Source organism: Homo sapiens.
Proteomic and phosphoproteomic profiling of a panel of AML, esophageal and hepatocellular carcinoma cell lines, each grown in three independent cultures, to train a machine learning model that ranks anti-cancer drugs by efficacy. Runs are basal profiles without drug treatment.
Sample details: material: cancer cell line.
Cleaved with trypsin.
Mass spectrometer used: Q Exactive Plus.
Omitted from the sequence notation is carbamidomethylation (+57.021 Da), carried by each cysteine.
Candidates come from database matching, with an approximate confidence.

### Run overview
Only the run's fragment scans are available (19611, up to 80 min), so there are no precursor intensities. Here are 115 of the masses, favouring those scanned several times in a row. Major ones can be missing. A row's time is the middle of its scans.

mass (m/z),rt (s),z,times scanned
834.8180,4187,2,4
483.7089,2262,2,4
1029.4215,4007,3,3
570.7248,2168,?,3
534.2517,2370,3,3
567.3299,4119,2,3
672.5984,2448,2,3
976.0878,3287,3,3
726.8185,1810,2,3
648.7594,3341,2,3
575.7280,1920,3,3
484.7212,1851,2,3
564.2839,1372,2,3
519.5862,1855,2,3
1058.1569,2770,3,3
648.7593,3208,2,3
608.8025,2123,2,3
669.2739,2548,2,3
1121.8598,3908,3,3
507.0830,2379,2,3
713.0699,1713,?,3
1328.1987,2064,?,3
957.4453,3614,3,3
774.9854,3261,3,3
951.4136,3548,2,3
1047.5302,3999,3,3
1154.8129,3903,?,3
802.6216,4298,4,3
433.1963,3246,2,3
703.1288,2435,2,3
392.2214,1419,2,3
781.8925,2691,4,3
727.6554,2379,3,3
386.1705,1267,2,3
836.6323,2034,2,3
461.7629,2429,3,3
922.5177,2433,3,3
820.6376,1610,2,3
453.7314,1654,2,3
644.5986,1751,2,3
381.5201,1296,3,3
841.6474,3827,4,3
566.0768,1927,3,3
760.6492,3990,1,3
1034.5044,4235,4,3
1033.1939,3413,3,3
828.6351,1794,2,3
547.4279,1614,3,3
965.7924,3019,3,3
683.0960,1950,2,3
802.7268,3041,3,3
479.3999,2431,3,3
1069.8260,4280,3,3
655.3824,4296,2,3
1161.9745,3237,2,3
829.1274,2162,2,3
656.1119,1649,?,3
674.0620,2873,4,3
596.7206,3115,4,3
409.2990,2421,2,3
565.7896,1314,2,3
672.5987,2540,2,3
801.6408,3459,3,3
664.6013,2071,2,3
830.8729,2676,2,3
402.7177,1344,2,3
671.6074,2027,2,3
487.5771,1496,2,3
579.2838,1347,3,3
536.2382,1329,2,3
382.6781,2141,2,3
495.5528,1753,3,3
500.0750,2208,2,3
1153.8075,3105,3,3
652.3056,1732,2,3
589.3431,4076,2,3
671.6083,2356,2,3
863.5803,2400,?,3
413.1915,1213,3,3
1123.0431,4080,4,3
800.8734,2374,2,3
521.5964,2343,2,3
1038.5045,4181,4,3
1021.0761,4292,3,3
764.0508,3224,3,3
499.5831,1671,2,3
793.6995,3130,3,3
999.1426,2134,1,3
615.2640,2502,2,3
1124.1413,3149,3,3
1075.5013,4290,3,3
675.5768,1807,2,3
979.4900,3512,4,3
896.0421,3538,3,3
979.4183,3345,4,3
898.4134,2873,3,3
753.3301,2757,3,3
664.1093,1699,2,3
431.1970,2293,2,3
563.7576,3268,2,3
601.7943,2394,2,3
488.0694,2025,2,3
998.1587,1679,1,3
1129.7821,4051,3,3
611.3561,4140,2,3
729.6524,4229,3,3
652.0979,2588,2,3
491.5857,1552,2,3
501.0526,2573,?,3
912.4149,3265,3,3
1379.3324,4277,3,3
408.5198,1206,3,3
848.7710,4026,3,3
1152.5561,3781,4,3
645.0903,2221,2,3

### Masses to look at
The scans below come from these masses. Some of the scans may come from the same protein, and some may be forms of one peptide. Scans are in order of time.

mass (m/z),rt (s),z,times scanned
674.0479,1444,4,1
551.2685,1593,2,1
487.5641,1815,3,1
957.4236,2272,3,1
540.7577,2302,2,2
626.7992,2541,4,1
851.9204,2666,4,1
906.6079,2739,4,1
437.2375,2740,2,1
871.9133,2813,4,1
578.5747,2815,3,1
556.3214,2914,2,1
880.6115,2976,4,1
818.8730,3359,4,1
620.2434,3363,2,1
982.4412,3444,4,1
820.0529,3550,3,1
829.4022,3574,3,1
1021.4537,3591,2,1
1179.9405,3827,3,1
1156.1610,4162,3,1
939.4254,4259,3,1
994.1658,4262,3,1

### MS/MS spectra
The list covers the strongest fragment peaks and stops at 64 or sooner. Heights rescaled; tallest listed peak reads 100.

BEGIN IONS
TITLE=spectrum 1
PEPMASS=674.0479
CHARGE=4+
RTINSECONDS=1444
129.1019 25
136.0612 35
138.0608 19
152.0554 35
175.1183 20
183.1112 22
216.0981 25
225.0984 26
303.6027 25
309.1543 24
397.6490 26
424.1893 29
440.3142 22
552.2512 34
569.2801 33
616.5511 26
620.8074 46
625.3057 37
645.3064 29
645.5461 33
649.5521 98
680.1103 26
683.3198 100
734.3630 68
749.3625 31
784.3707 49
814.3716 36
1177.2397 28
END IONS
Call: HSQAQS[Phospho]KPTT[Phospho]PEKTDLTNGEHAR (confidence 60%); or HSQAQS[Phospho]KPT[Phospho]TPEKTDLTNGEHAR (confidence 15%); or HSQAQSKPT[Phospho]T[Phospho]PEKTDLTNGEHAR (confidence 10%)
Positional isomers that this scan does not fully resolve.
From: Brefeldin A-inhibited guanine nucleotide-exchange protein 2 (ARFGEF2, Q9Y6D5)
Peak identities for the first candidate: y6 = 683.3198, precursor-98^4 = 649.5521, y13^2 = 734.3630, y7 = 784.3707, b5 = 552.2512, y5 = 569.2801, b7-98 = 749.3625, b4 = 424.1893, b2 = 225.0984, int SQ = 216.0981, y1 = 175.1183

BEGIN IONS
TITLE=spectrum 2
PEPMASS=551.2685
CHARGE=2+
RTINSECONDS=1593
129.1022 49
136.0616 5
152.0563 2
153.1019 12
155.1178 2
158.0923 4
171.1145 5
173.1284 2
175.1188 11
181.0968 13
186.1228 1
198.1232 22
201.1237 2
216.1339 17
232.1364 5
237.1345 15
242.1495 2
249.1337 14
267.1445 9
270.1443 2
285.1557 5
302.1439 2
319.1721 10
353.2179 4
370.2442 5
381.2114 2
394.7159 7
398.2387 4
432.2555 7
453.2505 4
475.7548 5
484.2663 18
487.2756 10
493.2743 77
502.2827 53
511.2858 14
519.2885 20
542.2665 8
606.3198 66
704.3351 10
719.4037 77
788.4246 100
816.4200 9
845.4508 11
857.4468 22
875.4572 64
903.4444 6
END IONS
Call: KSS[Phospho]ISSISGR (confidence 99%)
From: Pleckstrin homology-like domain family B member 2 (PHLDB2, Q86SQ0)
Peak identities: y8-98 = 788.4246, y7 = 719.4037, y6 = 606.3198, y9-98 = 875.4572, precursor-98^2 = 502.2827, b2-18 = 198.1232, y5 = 519.2885, b2 = 216.1339, y1 = 175.1188, y3 = 319.1721, precursor-18^2 = 542.2665, y8-98^2 = 394.7159, y4 = 432.2555, b3-98 = 285.1557, y1-17 = 158.0923, b4-98 = 398.2387, y3-17 = 302.1439, int IS-28 = 173.1284, int IS = 201.1237

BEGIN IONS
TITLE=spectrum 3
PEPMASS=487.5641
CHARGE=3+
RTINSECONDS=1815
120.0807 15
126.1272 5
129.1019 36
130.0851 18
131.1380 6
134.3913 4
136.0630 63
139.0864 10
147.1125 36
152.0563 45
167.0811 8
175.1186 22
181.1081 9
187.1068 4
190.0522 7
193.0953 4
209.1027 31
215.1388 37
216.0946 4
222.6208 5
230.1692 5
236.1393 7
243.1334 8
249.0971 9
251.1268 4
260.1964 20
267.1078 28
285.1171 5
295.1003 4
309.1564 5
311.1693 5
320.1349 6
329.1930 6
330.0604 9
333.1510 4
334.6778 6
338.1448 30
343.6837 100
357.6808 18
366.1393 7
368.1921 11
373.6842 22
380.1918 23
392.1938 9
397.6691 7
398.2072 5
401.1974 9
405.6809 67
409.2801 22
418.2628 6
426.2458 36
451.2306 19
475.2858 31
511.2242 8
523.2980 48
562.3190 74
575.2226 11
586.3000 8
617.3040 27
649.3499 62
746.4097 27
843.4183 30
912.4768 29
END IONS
Call: IEHAPS[Phospho]PSSGGTLK (confidence 99%)
From: Cyclin-dependent kinase 13 (CDK13, Q14004)
Peak identities: y6 = 562.3190, y7 = 649.3499, a2 = 215.1388, y1-18 = 129.1019, y1 = 147.1125, y5 = 475.2858, int EHA = 338.1448, y10-98 = 912.4768, y8 = 746.4097, b6-98 = 617.3040, b3 = 380.1918, y2 = 260.1964, b4 = 451.2306, b7-98^2 = 357.6808, y1-17 = 130.0851, b8-98^2 = 401.1974, b2 = 243.1334, b7-18^2 = 397.6691, y4 = 418.2628, int EHA-18 = 320.1349, b6-98^2 = 309.1564

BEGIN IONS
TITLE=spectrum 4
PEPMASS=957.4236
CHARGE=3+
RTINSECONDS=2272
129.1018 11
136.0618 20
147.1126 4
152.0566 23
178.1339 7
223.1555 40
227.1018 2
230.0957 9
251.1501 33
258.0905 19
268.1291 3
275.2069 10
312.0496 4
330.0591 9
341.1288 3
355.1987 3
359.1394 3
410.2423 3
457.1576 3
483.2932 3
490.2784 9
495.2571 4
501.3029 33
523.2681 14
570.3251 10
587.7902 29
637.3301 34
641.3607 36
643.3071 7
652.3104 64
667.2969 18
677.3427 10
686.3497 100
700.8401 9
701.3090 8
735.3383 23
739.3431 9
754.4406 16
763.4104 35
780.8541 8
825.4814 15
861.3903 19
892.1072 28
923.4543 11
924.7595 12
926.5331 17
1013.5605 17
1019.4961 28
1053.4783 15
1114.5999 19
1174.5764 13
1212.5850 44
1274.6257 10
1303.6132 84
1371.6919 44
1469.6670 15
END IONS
Call: HIKEEPLS[Phospho]EEEPCTSTAIAS[Phospho]PEKK (confidence 99%)
From: Nucleolar protein 58 (NOP58, Q9Y2X3)
Peak identities: y13-98^2 = 686.3497, b11-98 = 1303.6132, b11-98^2 = 652.3104, y13-98 = 1371.6919, y11 = 1212.5850, a2 = 223.1555, y6-98 = 641.3607, b5 = 637.3301, b2 = 251.1501, y4 = 501.3029, b10-98^2 = 587.7902, y13^2 = 735.3383, y11-98 = 1114.5999, int PC = 258.0905, y9-98 = 926.5331, y10-98 = 1013.5605, y7-98 = 754.4406, y13 = 1469.6670, y8-98 = 825.4814, b9-98^2 = 523.2681, b10-98 = 1174.5764, precursor-98^3 = 924.7595, y1-18 = 129.1018, y8 = 923.4543, y5-98 = 570.3251, y2 = 275.2069, b4-18 = 490.2784, y6 = 739.3431, int PC-28 = 230.0957, b12-98^2 = 700.8401, b13-98^2 = 780.8541, y1 = 147.1126, int PEK = 355.1987, int PCT-18 = 341.1288, int PCT = 359.1394, y4-18 = 483.2932, int EP = 227.1018

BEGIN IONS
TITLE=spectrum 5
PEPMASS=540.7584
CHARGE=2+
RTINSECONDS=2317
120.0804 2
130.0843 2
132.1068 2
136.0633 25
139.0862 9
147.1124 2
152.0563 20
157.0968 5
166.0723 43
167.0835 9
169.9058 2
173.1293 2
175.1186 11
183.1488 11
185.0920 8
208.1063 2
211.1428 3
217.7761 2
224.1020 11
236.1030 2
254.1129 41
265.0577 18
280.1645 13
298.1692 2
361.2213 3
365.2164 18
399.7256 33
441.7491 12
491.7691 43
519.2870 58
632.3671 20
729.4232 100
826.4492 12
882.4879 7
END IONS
Call: SPS[Phospho]PLGTSVR (confidence 85%); or S[Phospho]PSPLGTSVR (confidence 15%)
Positional isomers that this scan does not fully resolve.
From: Pleckstrin homology-like domain family B member 2 (PHLDB2, Q86SQ0)
Peak identities for the first candidate: y7 = 729.4232, y5 = 519.2870, precursor-98^2 = 491.7691, b3-98 = 254.1129, y8-98^2 = 399.7256, y6 = 632.3671, int PS[Phospho] = 265.0577, y7^2 = 365.2164, int PL-28 = 183.1488, y1 = 175.1186, b2-18 = 167.0835, b2 = 185.0920, a2 = 157.0968, int PL = 211.1428, y3 = 361.2213

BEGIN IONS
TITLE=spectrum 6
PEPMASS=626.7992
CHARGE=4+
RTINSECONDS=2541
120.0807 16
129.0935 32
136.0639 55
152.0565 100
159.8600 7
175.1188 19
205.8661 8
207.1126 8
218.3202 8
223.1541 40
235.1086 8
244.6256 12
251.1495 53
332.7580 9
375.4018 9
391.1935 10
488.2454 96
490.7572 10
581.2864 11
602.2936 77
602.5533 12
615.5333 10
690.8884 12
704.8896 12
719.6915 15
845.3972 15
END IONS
Call: HLDVDLDRQS[Phospho]LSSIDKNPSER (confidence 55%); or HLDVDLDRQSLS[Phospho]SIDKNPSER (confidence 20%); or HLDVDLDRQSLSS[Phospho]IDKNPSER (confidence 15%)
Positional isomers that this scan does not fully resolve.
From: Brefeldin A-inhibited guanine nucleotide-exchange protein 2 (ARFGEF2, Q9Y6D5)
Peak identities for the first candidate: y4 = 488.2454, y5 = 602.2936, b2 = 251.1495, a2 = 223.1541, y1 = 175.1188, y4^2 = 244.6256, b10-98^2 = 581.2864, y3 = 391.1935

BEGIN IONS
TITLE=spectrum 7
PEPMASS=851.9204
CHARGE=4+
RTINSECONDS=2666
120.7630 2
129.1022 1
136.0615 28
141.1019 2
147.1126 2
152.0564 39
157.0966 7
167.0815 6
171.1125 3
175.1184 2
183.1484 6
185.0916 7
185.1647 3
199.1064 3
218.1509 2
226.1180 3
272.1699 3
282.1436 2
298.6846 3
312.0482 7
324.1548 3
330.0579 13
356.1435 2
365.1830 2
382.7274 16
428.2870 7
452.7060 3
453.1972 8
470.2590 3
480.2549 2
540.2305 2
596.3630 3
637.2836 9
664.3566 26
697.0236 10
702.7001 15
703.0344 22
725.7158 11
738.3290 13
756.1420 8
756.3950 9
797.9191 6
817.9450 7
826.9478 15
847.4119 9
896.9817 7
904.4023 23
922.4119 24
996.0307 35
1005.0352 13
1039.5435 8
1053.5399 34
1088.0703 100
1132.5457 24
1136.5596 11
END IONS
Call: TPSPPEEPSPLPSPTAS[Phospho]PNHTLAPASPAPARPR (confidence 60%); or TPSPPEEPSPLPSPTASPNHTLAPAS[Phospho]PAPARPR (confidence 20%); or TPSPPEEPSPLPS[Phospho]PTASPNHTLAPASPAPARPR (confidence 5%)
Positional isomers that this scan does not fully resolve.
From: Amphiphysin (AMPH, P49418)
Peak identities for the first candidate: y22-98^2 = 1088.0703, y20-98^2 = 996.0307, b9 = 922.4119, b11 = 1132.5457, b9-18 = 904.4023, y7^2 = 382.7274, y16^2 = 826.9478, b7 = 738.3290, y20^3 = 697.0236, precursor-18^4 = 847.4119, int PSPPEE = 637.2836, y21-98^2 = 1039.5435, int PPEE = 453.1972, y18-98^2 = 896.9817, int PS-28 = 157.0966, int PS = 185.0916, y16-18^2 = 817.9450, int PS-18 = 167.0815, y5 = 596.3630, y5^2 = 298.6846, b2 = 199.1064, int PPE = 324.1548, a2 = 171.1125, y2 = 272.1699, int PEEPS = 540.2305, int PSP = 282.1436, y1 = 175.1184, b4-18 = 365.1830, int PEE = 356.1435

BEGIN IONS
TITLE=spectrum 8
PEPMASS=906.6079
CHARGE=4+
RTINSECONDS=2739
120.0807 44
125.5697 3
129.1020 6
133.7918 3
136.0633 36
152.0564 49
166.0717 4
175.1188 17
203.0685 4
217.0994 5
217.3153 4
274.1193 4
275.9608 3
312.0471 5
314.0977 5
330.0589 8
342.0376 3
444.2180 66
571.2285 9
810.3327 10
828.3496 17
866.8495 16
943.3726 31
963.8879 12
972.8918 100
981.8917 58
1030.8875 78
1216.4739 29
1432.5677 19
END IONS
Call: DSGHGSTSVDSEGFSIPDTGSHCSSEYAASS[Phospho]PGDR (confidence 40%); or DSGHGSTSVDSEGFSIPDTGSHCSSEYAAS[Phospho]SPGDR (confidence 10%)
Positional isomers that this scan does not fully resolve.
From: Mismatch repair endonuclease PMS2 (PMS2, P54278), if the peptide is right
Peak identities for the first candidate: y19^2 = 1030.8875, y4 = 444.2180, y19-98^2 = 981.8917, imm(F) = 120.0807, b10 = 943.3726, b13 = 1216.4739, b15-18 = 1432.5677, y1 = 175.1188, b9 = 828.3496, b9-18 = 810.3327, b12-18^2 = 571.2285, b2 = 203.0685

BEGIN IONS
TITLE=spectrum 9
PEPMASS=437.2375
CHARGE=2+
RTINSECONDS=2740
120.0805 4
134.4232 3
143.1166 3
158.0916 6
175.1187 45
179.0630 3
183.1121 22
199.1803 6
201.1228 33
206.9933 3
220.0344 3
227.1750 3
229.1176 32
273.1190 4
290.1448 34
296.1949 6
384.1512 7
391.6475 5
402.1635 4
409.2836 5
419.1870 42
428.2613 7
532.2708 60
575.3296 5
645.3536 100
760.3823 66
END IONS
Call: LDLLEDR (confidence 99%)
From: Neutral alpha-glucosidase AB (GANAB, Q14697)
Peak identities: y5 = 645.3536, y6 = 760.3823, y4 = 532.2708, y1 = 175.1187, y3 = 419.1870, y2 = 290.1448, a2 = 201.1228, b2 = 229.1176, int LL-28 = 199.1803, y1-17 = 158.0916, y2-17 = 273.1190, y3-17 = 402.1635, int LL = 227.1750

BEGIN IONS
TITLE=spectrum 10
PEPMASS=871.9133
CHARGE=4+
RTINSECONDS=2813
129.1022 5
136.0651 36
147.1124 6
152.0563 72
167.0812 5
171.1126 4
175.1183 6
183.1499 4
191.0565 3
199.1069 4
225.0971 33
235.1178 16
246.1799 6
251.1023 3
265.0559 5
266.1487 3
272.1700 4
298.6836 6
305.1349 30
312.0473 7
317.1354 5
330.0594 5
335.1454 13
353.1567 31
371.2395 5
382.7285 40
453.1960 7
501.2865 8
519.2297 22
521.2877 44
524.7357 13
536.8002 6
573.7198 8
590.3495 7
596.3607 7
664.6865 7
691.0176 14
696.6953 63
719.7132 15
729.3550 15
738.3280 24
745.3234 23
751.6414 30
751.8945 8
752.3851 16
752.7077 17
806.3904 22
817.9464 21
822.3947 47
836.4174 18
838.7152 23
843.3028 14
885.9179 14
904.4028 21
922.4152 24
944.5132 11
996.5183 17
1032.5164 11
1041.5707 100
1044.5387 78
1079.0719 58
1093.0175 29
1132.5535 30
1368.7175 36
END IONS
Call: TPSPPEEPSPLPSPTAS[Phospho]PNHTLAPAS[Phospho]PAPARPR (confidence 40%); or TPSPPEEPSPLPS[Phospho]PTASPNHTLAPAS[Phospho]PAPARPR (confidence 40%); or TPSPPEEPSPLPSPT[Phospho]ASPNHTLAPAS[Phospho]PAPARPR (confidence 5%)
Positional isomers that this scan does not fully resolve.
From: Amphiphysin (AMPH, P49418)
Peak identities for the first candidate: y7^2 = 382.7285, b11 = 1132.5535, b9 = 922.4152, b7 = 738.3280, y16-98^2 = 817.9464, b9-18 = 904.4028, y14-18^2 = 752.3851, y10-98^2 = 501.2865, y5 = 596.3607, y11-98^2 = 536.8002, y5^2 = 298.6836, y1 = 175.1183, b2 = 199.1069, y2 = 272.1700, a2 = 171.1126

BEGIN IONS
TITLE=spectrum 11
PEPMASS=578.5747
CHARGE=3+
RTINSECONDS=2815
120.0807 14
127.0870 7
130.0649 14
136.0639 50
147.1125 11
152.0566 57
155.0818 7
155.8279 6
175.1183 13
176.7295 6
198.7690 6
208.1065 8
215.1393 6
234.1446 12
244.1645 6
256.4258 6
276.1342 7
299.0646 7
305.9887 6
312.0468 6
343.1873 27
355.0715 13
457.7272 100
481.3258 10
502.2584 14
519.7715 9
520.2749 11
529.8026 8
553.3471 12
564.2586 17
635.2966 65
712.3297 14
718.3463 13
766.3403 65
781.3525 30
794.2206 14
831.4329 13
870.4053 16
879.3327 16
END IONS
Call: RWS[Phospho]WGGSAMANSESK (confidence 98%)
From: MAP7 domain-containing protein 3 (MAP7D3, Q8IWC1)
Peak identities: y6 = 635.2966, y7 = 766.3403, b2 = 343.1873, y5 = 564.2586, b7-18 = 879.3327, b8-98 = 870.4053, b6-98 = 712.3297, y2 = 234.1446, y1 = 147.1125

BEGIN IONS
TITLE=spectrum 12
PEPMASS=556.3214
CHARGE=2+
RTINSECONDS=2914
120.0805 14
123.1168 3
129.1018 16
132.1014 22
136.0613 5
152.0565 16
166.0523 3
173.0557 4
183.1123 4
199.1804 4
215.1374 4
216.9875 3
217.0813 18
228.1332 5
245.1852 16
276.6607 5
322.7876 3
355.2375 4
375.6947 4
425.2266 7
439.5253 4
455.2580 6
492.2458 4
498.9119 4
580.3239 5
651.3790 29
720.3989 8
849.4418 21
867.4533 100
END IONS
Call: [Gln->pyro-Glu]-QSSILNQLLL (confidence 60%)
From: Zinc finger protein 277 (ZNF277, Q9NRM2), if the peptide is right
Peak identities: b8 = 867.4533, y1 = 132.1014, b8-18 = 849.4418, y2 = 245.1852, int LN = 228.1332

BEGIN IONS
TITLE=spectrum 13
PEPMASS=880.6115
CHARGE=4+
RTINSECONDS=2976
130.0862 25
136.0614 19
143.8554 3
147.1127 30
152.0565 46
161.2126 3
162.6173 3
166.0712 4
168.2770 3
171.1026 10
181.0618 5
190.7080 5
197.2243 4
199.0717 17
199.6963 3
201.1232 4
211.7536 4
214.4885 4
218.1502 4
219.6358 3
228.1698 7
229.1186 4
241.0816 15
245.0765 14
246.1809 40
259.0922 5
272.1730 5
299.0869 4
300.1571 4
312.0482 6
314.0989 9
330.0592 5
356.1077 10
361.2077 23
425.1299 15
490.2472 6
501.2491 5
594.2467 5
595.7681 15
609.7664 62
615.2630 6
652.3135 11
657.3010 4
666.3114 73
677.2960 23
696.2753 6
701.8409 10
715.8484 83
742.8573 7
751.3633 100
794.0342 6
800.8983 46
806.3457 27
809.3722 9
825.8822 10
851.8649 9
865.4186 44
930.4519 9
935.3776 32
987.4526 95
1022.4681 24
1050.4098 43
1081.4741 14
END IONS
Call: no confident match

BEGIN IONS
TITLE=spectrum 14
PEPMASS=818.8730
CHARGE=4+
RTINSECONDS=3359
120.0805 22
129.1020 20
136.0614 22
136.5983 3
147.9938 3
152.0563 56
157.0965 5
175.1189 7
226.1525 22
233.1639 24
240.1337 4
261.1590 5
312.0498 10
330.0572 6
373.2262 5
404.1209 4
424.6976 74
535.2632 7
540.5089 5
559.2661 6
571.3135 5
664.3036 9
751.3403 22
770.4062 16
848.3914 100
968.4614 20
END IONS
Call: IFPKPNLDITEEIKEDS[Phospho]DEMPSECISR (confidence 35%); or IFPKPNLDIT[Phospho]EEIKEDSDEMPSECISR (confidence 25%)
Positional isomers that this scan does not fully resolve.
From: RNA-binding region-containing protein 3 (RNPC3, Q96LT9), if the peptide is right
Peak identities for the first candidate: y7 = 848.3914, y7^2 = 424.6976, a2 = 233.1639, int PK = 226.1525, y6 = 751.3403, imm(F) = 120.0805, y5 = 664.3036, y4 = 535.2632, y1 = 175.1189, b2 = 261.1590

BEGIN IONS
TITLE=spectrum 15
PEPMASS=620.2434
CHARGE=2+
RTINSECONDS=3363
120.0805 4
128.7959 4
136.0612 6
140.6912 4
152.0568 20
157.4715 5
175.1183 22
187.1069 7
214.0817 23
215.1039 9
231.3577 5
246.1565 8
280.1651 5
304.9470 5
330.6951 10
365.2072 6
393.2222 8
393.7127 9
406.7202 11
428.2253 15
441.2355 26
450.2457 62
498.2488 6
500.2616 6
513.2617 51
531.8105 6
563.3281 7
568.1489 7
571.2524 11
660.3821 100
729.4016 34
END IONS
Call: SGS[Phospho]TS[Phospho]PLGFAR (confidence 65%); or S[Phospho]GSTS[Phospho]PLGFAR (confidence 30%)
Positional isomers that this scan does not fully resolve.
From: Serine/threonine-protein kinase ULK1 (ULK1, O75385)
Peak identities for the first candidate: y6 = 660.3821, y4 = 450.2457, y7-98 = 729.4016, b3-98 = 214.0817, y1 = 175.1183, precursor-98^2 = 571.2524, y6^2 = 330.6951, y3 = 393.2222, y2 = 246.1565, y5 = 563.3281, y7-98^2 = 365.2072, imm(F) = 120.0805

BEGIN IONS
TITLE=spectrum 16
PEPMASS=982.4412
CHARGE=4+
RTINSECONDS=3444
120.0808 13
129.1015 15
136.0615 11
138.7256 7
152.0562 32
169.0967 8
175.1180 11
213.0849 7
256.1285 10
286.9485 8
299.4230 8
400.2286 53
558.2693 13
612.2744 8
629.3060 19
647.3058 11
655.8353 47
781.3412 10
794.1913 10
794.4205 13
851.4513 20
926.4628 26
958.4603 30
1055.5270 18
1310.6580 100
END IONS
Call: AAFGTQAPDPGS[Phospho]TES[Phospho]LQEKPMEIAPSAGFGGSLHPGAR (confidence 20%); or AAFGTQAPDPGST[Phospho]ES[Phospho]LQEKPMEIAPSAGFGGSLHPGAR (confidence 10%); or AAFGTQAPDPGS[Phospho]T[Phospho]ESLQEKPMEIAPSAGFGGSLHPGAR (confidence 10%); or AAFGT[Phospho]QAPDPGSTES[Phospho]LQEKPMEIAPSAGFGGSLHPGAR (confidence 10%)
Positional isomers that this scan does not fully resolve.
From: Serine/threonine-protein kinase ULK1 (ULK1, O75385), if the peptide is right
Peak identities for the first candidate: y14 = 1310.6580, y4 = 400.2286, y14^2 = 655.8353, y19^2 = 926.4628, y9 = 851.4513, b7-18 = 629.3060, y11 = 1055.5270, b6-18 = 558.2693, imm(F) = 120.0808, y8 = 794.4205, y1 = 175.1180, b7 = 647.3058, int APS = 256.1285, int AP = 169.0967, int PD = 213.0849

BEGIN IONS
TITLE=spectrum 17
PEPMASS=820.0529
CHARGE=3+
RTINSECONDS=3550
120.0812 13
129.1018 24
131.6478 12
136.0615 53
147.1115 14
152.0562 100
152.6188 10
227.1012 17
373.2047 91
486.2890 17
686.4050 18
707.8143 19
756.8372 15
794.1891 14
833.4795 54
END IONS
Call: KIEEAM[Oxidation]DGSET[Phospho]PQLFTVLPEK (confidence 70%); or KIEEAM[Oxidation]DGS[Phospho]ETPQLFTVLPEK (confidence 20%)
Positional isomers that this scan does not fully resolve.
From: Splicing factor 3B subunit 2 (SF3B2, Q13435)
Peak identities for the first candidate: y3 = 373.2047, y7 = 833.4795, y1-18 = 129.1018, b13-98^2 = 707.8143, y6 = 686.4050, int PE = 227.1012, y4 = 486.2890, y1 = 147.1115, imm(F) = 120.0812

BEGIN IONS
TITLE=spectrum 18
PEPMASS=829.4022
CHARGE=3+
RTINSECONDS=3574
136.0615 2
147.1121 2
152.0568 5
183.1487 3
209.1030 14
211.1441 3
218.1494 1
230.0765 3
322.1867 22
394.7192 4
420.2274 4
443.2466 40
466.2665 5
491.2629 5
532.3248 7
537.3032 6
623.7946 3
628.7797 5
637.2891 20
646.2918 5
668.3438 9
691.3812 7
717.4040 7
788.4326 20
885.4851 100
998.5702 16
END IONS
Call: AHLPLGQSNS[Phospho]CGSVLPPSLAAMAK (confidence 40%); or AHLPLGQS[Phospho]NSCGSVLPPSLAAMAK (confidence 30%); or AHLPLGQSNSCGS[Phospho]VLPPSLAAMAK (confidence 25%)
Positional isomers that this scan does not fully resolve.
From: Pleckstrin homology-like domain family B member 2 (PHLDB2, Q86SQ0)
Peak identities for the first candidate: y9 = 885.4851, y9^2 = 443.2466, b3 = 322.1867, y8 = 788.4326, y10 = 998.5702, b2 = 209.1030, b7 = 717.4040, b5 = 532.3248, y7 = 691.3812, int PPSLAA = 537.3032, b13-98^2 = 646.2918, y5 = 491.2629, int PPSLA = 466.2665, y8^2 = 394.7192, y4 = 420.2274, int LP = 211.1441, int LP-28 = 183.1487, y1 = 147.1121, y2 = 218.1494

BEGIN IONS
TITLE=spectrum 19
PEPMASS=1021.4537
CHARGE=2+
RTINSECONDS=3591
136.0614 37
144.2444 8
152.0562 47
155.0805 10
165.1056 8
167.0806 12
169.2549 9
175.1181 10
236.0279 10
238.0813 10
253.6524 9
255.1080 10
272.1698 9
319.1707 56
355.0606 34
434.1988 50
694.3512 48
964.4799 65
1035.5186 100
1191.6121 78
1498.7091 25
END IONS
Call: FTS[Phospho]QGSYGVAGNVFIDSGR (confidence 55%); or FT[Phospho]SQGSYGVAGNVFIDSGR (confidence 30%)
Positional isomers that this scan does not fully resolve.
From: E3 ubiquitin-protein ligase Midline-1 (MID1, O15344)
Peak identities for the first candidate: y10 = 1035.5186, y12 = 1191.6121, y9 = 964.4799, y3 = 319.1707, y4 = 434.1988, y6 = 694.3512, y15 = 1498.7091, y1 = 175.1181

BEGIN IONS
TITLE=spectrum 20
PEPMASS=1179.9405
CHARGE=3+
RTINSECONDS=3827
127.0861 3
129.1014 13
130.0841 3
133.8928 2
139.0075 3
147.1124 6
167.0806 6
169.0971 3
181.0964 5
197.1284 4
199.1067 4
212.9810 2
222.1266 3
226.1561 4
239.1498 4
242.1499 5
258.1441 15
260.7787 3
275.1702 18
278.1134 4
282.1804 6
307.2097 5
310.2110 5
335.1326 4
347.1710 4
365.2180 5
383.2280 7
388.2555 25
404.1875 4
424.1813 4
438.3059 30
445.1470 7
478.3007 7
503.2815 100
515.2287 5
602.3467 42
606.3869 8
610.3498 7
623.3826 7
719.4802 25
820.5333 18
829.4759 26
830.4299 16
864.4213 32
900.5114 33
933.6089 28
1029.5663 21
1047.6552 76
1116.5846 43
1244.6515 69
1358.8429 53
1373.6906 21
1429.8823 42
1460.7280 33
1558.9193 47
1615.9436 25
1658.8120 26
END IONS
Call: KPVLPALTINPTIAEGPS[Phospho]PTSEGASEANLVDLQK (confidence 99%)
From: Dual specificity mitogen-activated protein kinase kinase 2 (MAP2K2, P36507)
Peak identities: y4 = 503.2815, b10 = 1047.6552, y12 = 1244.6515, b13 = 1358.8429, b15 = 1558.9193, y10 = 1116.5846, y5 = 602.3467, b14 = 1429.8823, y14 = 1460.7280, y8 = 900.5114, y17-98^2 = 864.4213, b4 = 438.3059, b9 = 933.6089, y7 = 829.4759, y16 = 1658.8120, y3 = 388.2555, b16 = 1615.9436, b7 = 719.4802, y13 = 1373.6906, y9 = 1029.5663, y2 = 275.1702, b8 = 820.5333, y2-17 = 258.1441, y1-18 = 129.1014, b6 = 606.3869, int PVLPA = 478.3007, int PALT = 383.2280, b12^2 = 623.3826, y1 = 147.1124, int LPA = 282.1804, int PVL = 310.2110, int LQ = 242.1499, int PT-18 = 181.0964, b3-18 = 307.2097, int PT = 199.1067, int PV = 197.1284, b2 = 226.1561, int PA = 169.0971, y1-17 = 130.0841

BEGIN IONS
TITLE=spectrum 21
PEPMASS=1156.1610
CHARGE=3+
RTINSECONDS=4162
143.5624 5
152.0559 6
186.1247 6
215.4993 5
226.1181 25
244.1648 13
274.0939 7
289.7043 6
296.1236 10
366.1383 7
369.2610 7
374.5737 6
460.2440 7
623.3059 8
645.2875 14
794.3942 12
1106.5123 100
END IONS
Call: S[Phospho]EGFELYNNSTQN[Deamidated]GSPESPQLPWAEYSEPK (confidence 30%); or S[Phospho]EGFELYN[Deamidated]NSTQNGSPESPQLPWAEYSEPK (confidence 5%); or S[Phospho]EGFELYNN[Deamidated]STQNGSPESPQLPWAEYSEPK (confidence 5%); or SEGFELYNNSTQNGSPES[Phospho]PQLPWAEYSEPK via the M+1 peak (confidence 5%)
From: Afadin (AFDN, P55196), if the peptide is right
Peak identities for the first candidate: y9 = 1106.5123, int PQ = 226.1181, b6-98 = 645.2875, y2 = 244.1648, y5 = 623.3059, y4 = 460.2440

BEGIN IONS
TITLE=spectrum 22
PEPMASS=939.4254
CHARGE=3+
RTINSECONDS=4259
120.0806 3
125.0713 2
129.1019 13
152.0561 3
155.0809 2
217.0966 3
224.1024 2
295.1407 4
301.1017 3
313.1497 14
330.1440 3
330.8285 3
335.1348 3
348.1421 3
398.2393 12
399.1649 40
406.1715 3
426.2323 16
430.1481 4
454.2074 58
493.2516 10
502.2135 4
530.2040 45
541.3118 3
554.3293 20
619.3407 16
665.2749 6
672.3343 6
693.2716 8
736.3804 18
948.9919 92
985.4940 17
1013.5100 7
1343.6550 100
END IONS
Call: [Gln->pyro-Glu]-QAFS[Phospho]MYEPGSALKPFGGPPGDELTTR (confidence 90%)
From: ARF GTPase-activating protein GIT1 (GIT1, Q9Y2X7)
Peak identities: y13 = 1343.6550, y19^2 = 948.9919, b5-98 = 530.2040, b4-98 = 399.1649, int PGSALK = 554.3293, y14^2 = 736.3804, y9 = 985.4940, y5 = 619.3407, int PGSAL = 426.2323, int PGSA = 313.1497, y9^2 = 493.2516, b6-98 = 693.2716, y20^2 = 1013.5100, y13^2 = 672.3343, imm(F) = 120.0806, b3 = 330.1440, a2 = 155.0809

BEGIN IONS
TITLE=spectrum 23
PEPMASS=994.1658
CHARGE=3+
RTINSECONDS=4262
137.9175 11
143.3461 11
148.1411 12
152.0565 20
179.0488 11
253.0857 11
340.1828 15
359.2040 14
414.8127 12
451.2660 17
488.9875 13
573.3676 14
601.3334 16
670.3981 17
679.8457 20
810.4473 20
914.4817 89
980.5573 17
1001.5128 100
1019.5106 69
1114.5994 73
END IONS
Call: ISLHPIEDNPIEEIS[Phospho]VLSPEDLEAIK (confidence 90%)
From: Structural maintenance of chromosomes protein 4 (SMC4, Q9NTJ3)
Peak identities: y9 = 1001.5128, y8 = 914.4817, y10 = 1114.5994, b9 = 1019.5106, b12^2 = 679.8457, b4 = 451.2660

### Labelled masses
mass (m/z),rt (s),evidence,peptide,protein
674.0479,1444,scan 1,HSQAQS[Phospho]KPTT[Phospho]PEKTDLTNGEHAR (site uncertain),ARFGEF2
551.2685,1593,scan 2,KSS[Phospho]ISSISGR,PHLDB2
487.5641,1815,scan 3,IEHAPS[Phospho]PSSGGTLK,CDK13
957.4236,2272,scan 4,HIKEEPLS[Phospho]EEEPCTSTAIAS[Phospho]PEKK,NOP58
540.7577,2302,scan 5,SPS[Phospho]PLGTSVR (site uncertain),PHLDB2
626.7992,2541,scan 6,HLDVDLDRQS[Phospho]LSSIDKNPSER (site uncertain),ARFGEF2
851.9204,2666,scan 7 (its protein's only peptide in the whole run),TPSPPEEPSPLPSPTAS[Phospho]PNHTLAPASPAPARPR (site uncertain),AMPH (rests on one peptide)
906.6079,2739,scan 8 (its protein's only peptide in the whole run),DSGHGSTSVDSEGFSIPDTGSHCSSEYAASS[Phospho]PGDR (only a guess),"PMS2, if the peptide is right (rests on one peptide)"
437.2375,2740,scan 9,LDLLEDR,GANAB
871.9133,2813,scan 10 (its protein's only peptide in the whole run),TPSPPEEPSPLPSPTAS[Phospho]PNHTLAPAS[Phospho]PAPARPR (site uncertain),AMPH (rests on one peptide)
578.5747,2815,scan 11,RWS[Phospho]WGGSAMANSESK,MAP7D3
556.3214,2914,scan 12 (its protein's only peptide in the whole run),[Gln->pyro-Glu]-QSSILNQLLL (uncertain),"ZNF277, if the peptide is right (rests on one peptide)"
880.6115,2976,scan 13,not assigned,-
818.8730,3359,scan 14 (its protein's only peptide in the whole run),IFPKPNLDITEEIKEDS[Phospho]DEMPSECISR (only a guess),"RNPC3, if the peptide is right (rests on one peptide)"
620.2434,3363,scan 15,SGS[Phospho]TS[Phospho]PLGFAR (site uncertain),ULK1
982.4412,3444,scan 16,AAFGTQAPDPGS[Phospho]TES[Phospho]LQEKPMEIAPSAGFGGSLHPGAR (only a guess),"ULK1, if the peptide is right"
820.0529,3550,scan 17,KIEEAM[Oxidation]DGSET[Phospho]PQLFTVLPEK (site uncertain),SF3B2
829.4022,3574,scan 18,AHLPLGQSNS[Phospho]CGSVLPPSLAAMAK (site uncertain),PHLDB2
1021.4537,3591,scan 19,FTS[Phospho]QGSYGVAGNVFIDSGR (site uncertain),MID1
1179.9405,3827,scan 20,KPVLPALTINPTIAEGPS[Phospho]PTSEGASEANLVDLQK,MAP2K2
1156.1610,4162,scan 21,S[Phospho]EGFELYNNSTQN[Deamidated]GSPESPQLPWAEYSEPK (only a guess),"AFDN, if the peptide is right"
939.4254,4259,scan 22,[Gln->pyro-Glu]-QAFS[Phospho]MYEPGSALKPFGGPPGDELTTR,GIT1
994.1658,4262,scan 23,ISLHPIEDNPIEEIS[Phospho]VLSPEDLEAIK,SMC4

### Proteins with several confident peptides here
- Scans 1 and 6: 2 peptides of Brefeldin A-inhibited guanine nucleotide-exchange protein 2 (ARFGEF2, Q9Y6D5). These scans cover residues 235-257 and 1502-1522 of its 1785 residues.
- Scans 2, 5 and 18: 3 peptides of Pleckstrin homology-like domain family B member 2 (PHLDB2, Q86SQ0). These scans cover residues 71-80, 413-422 and 925-948 of its 1253 residues.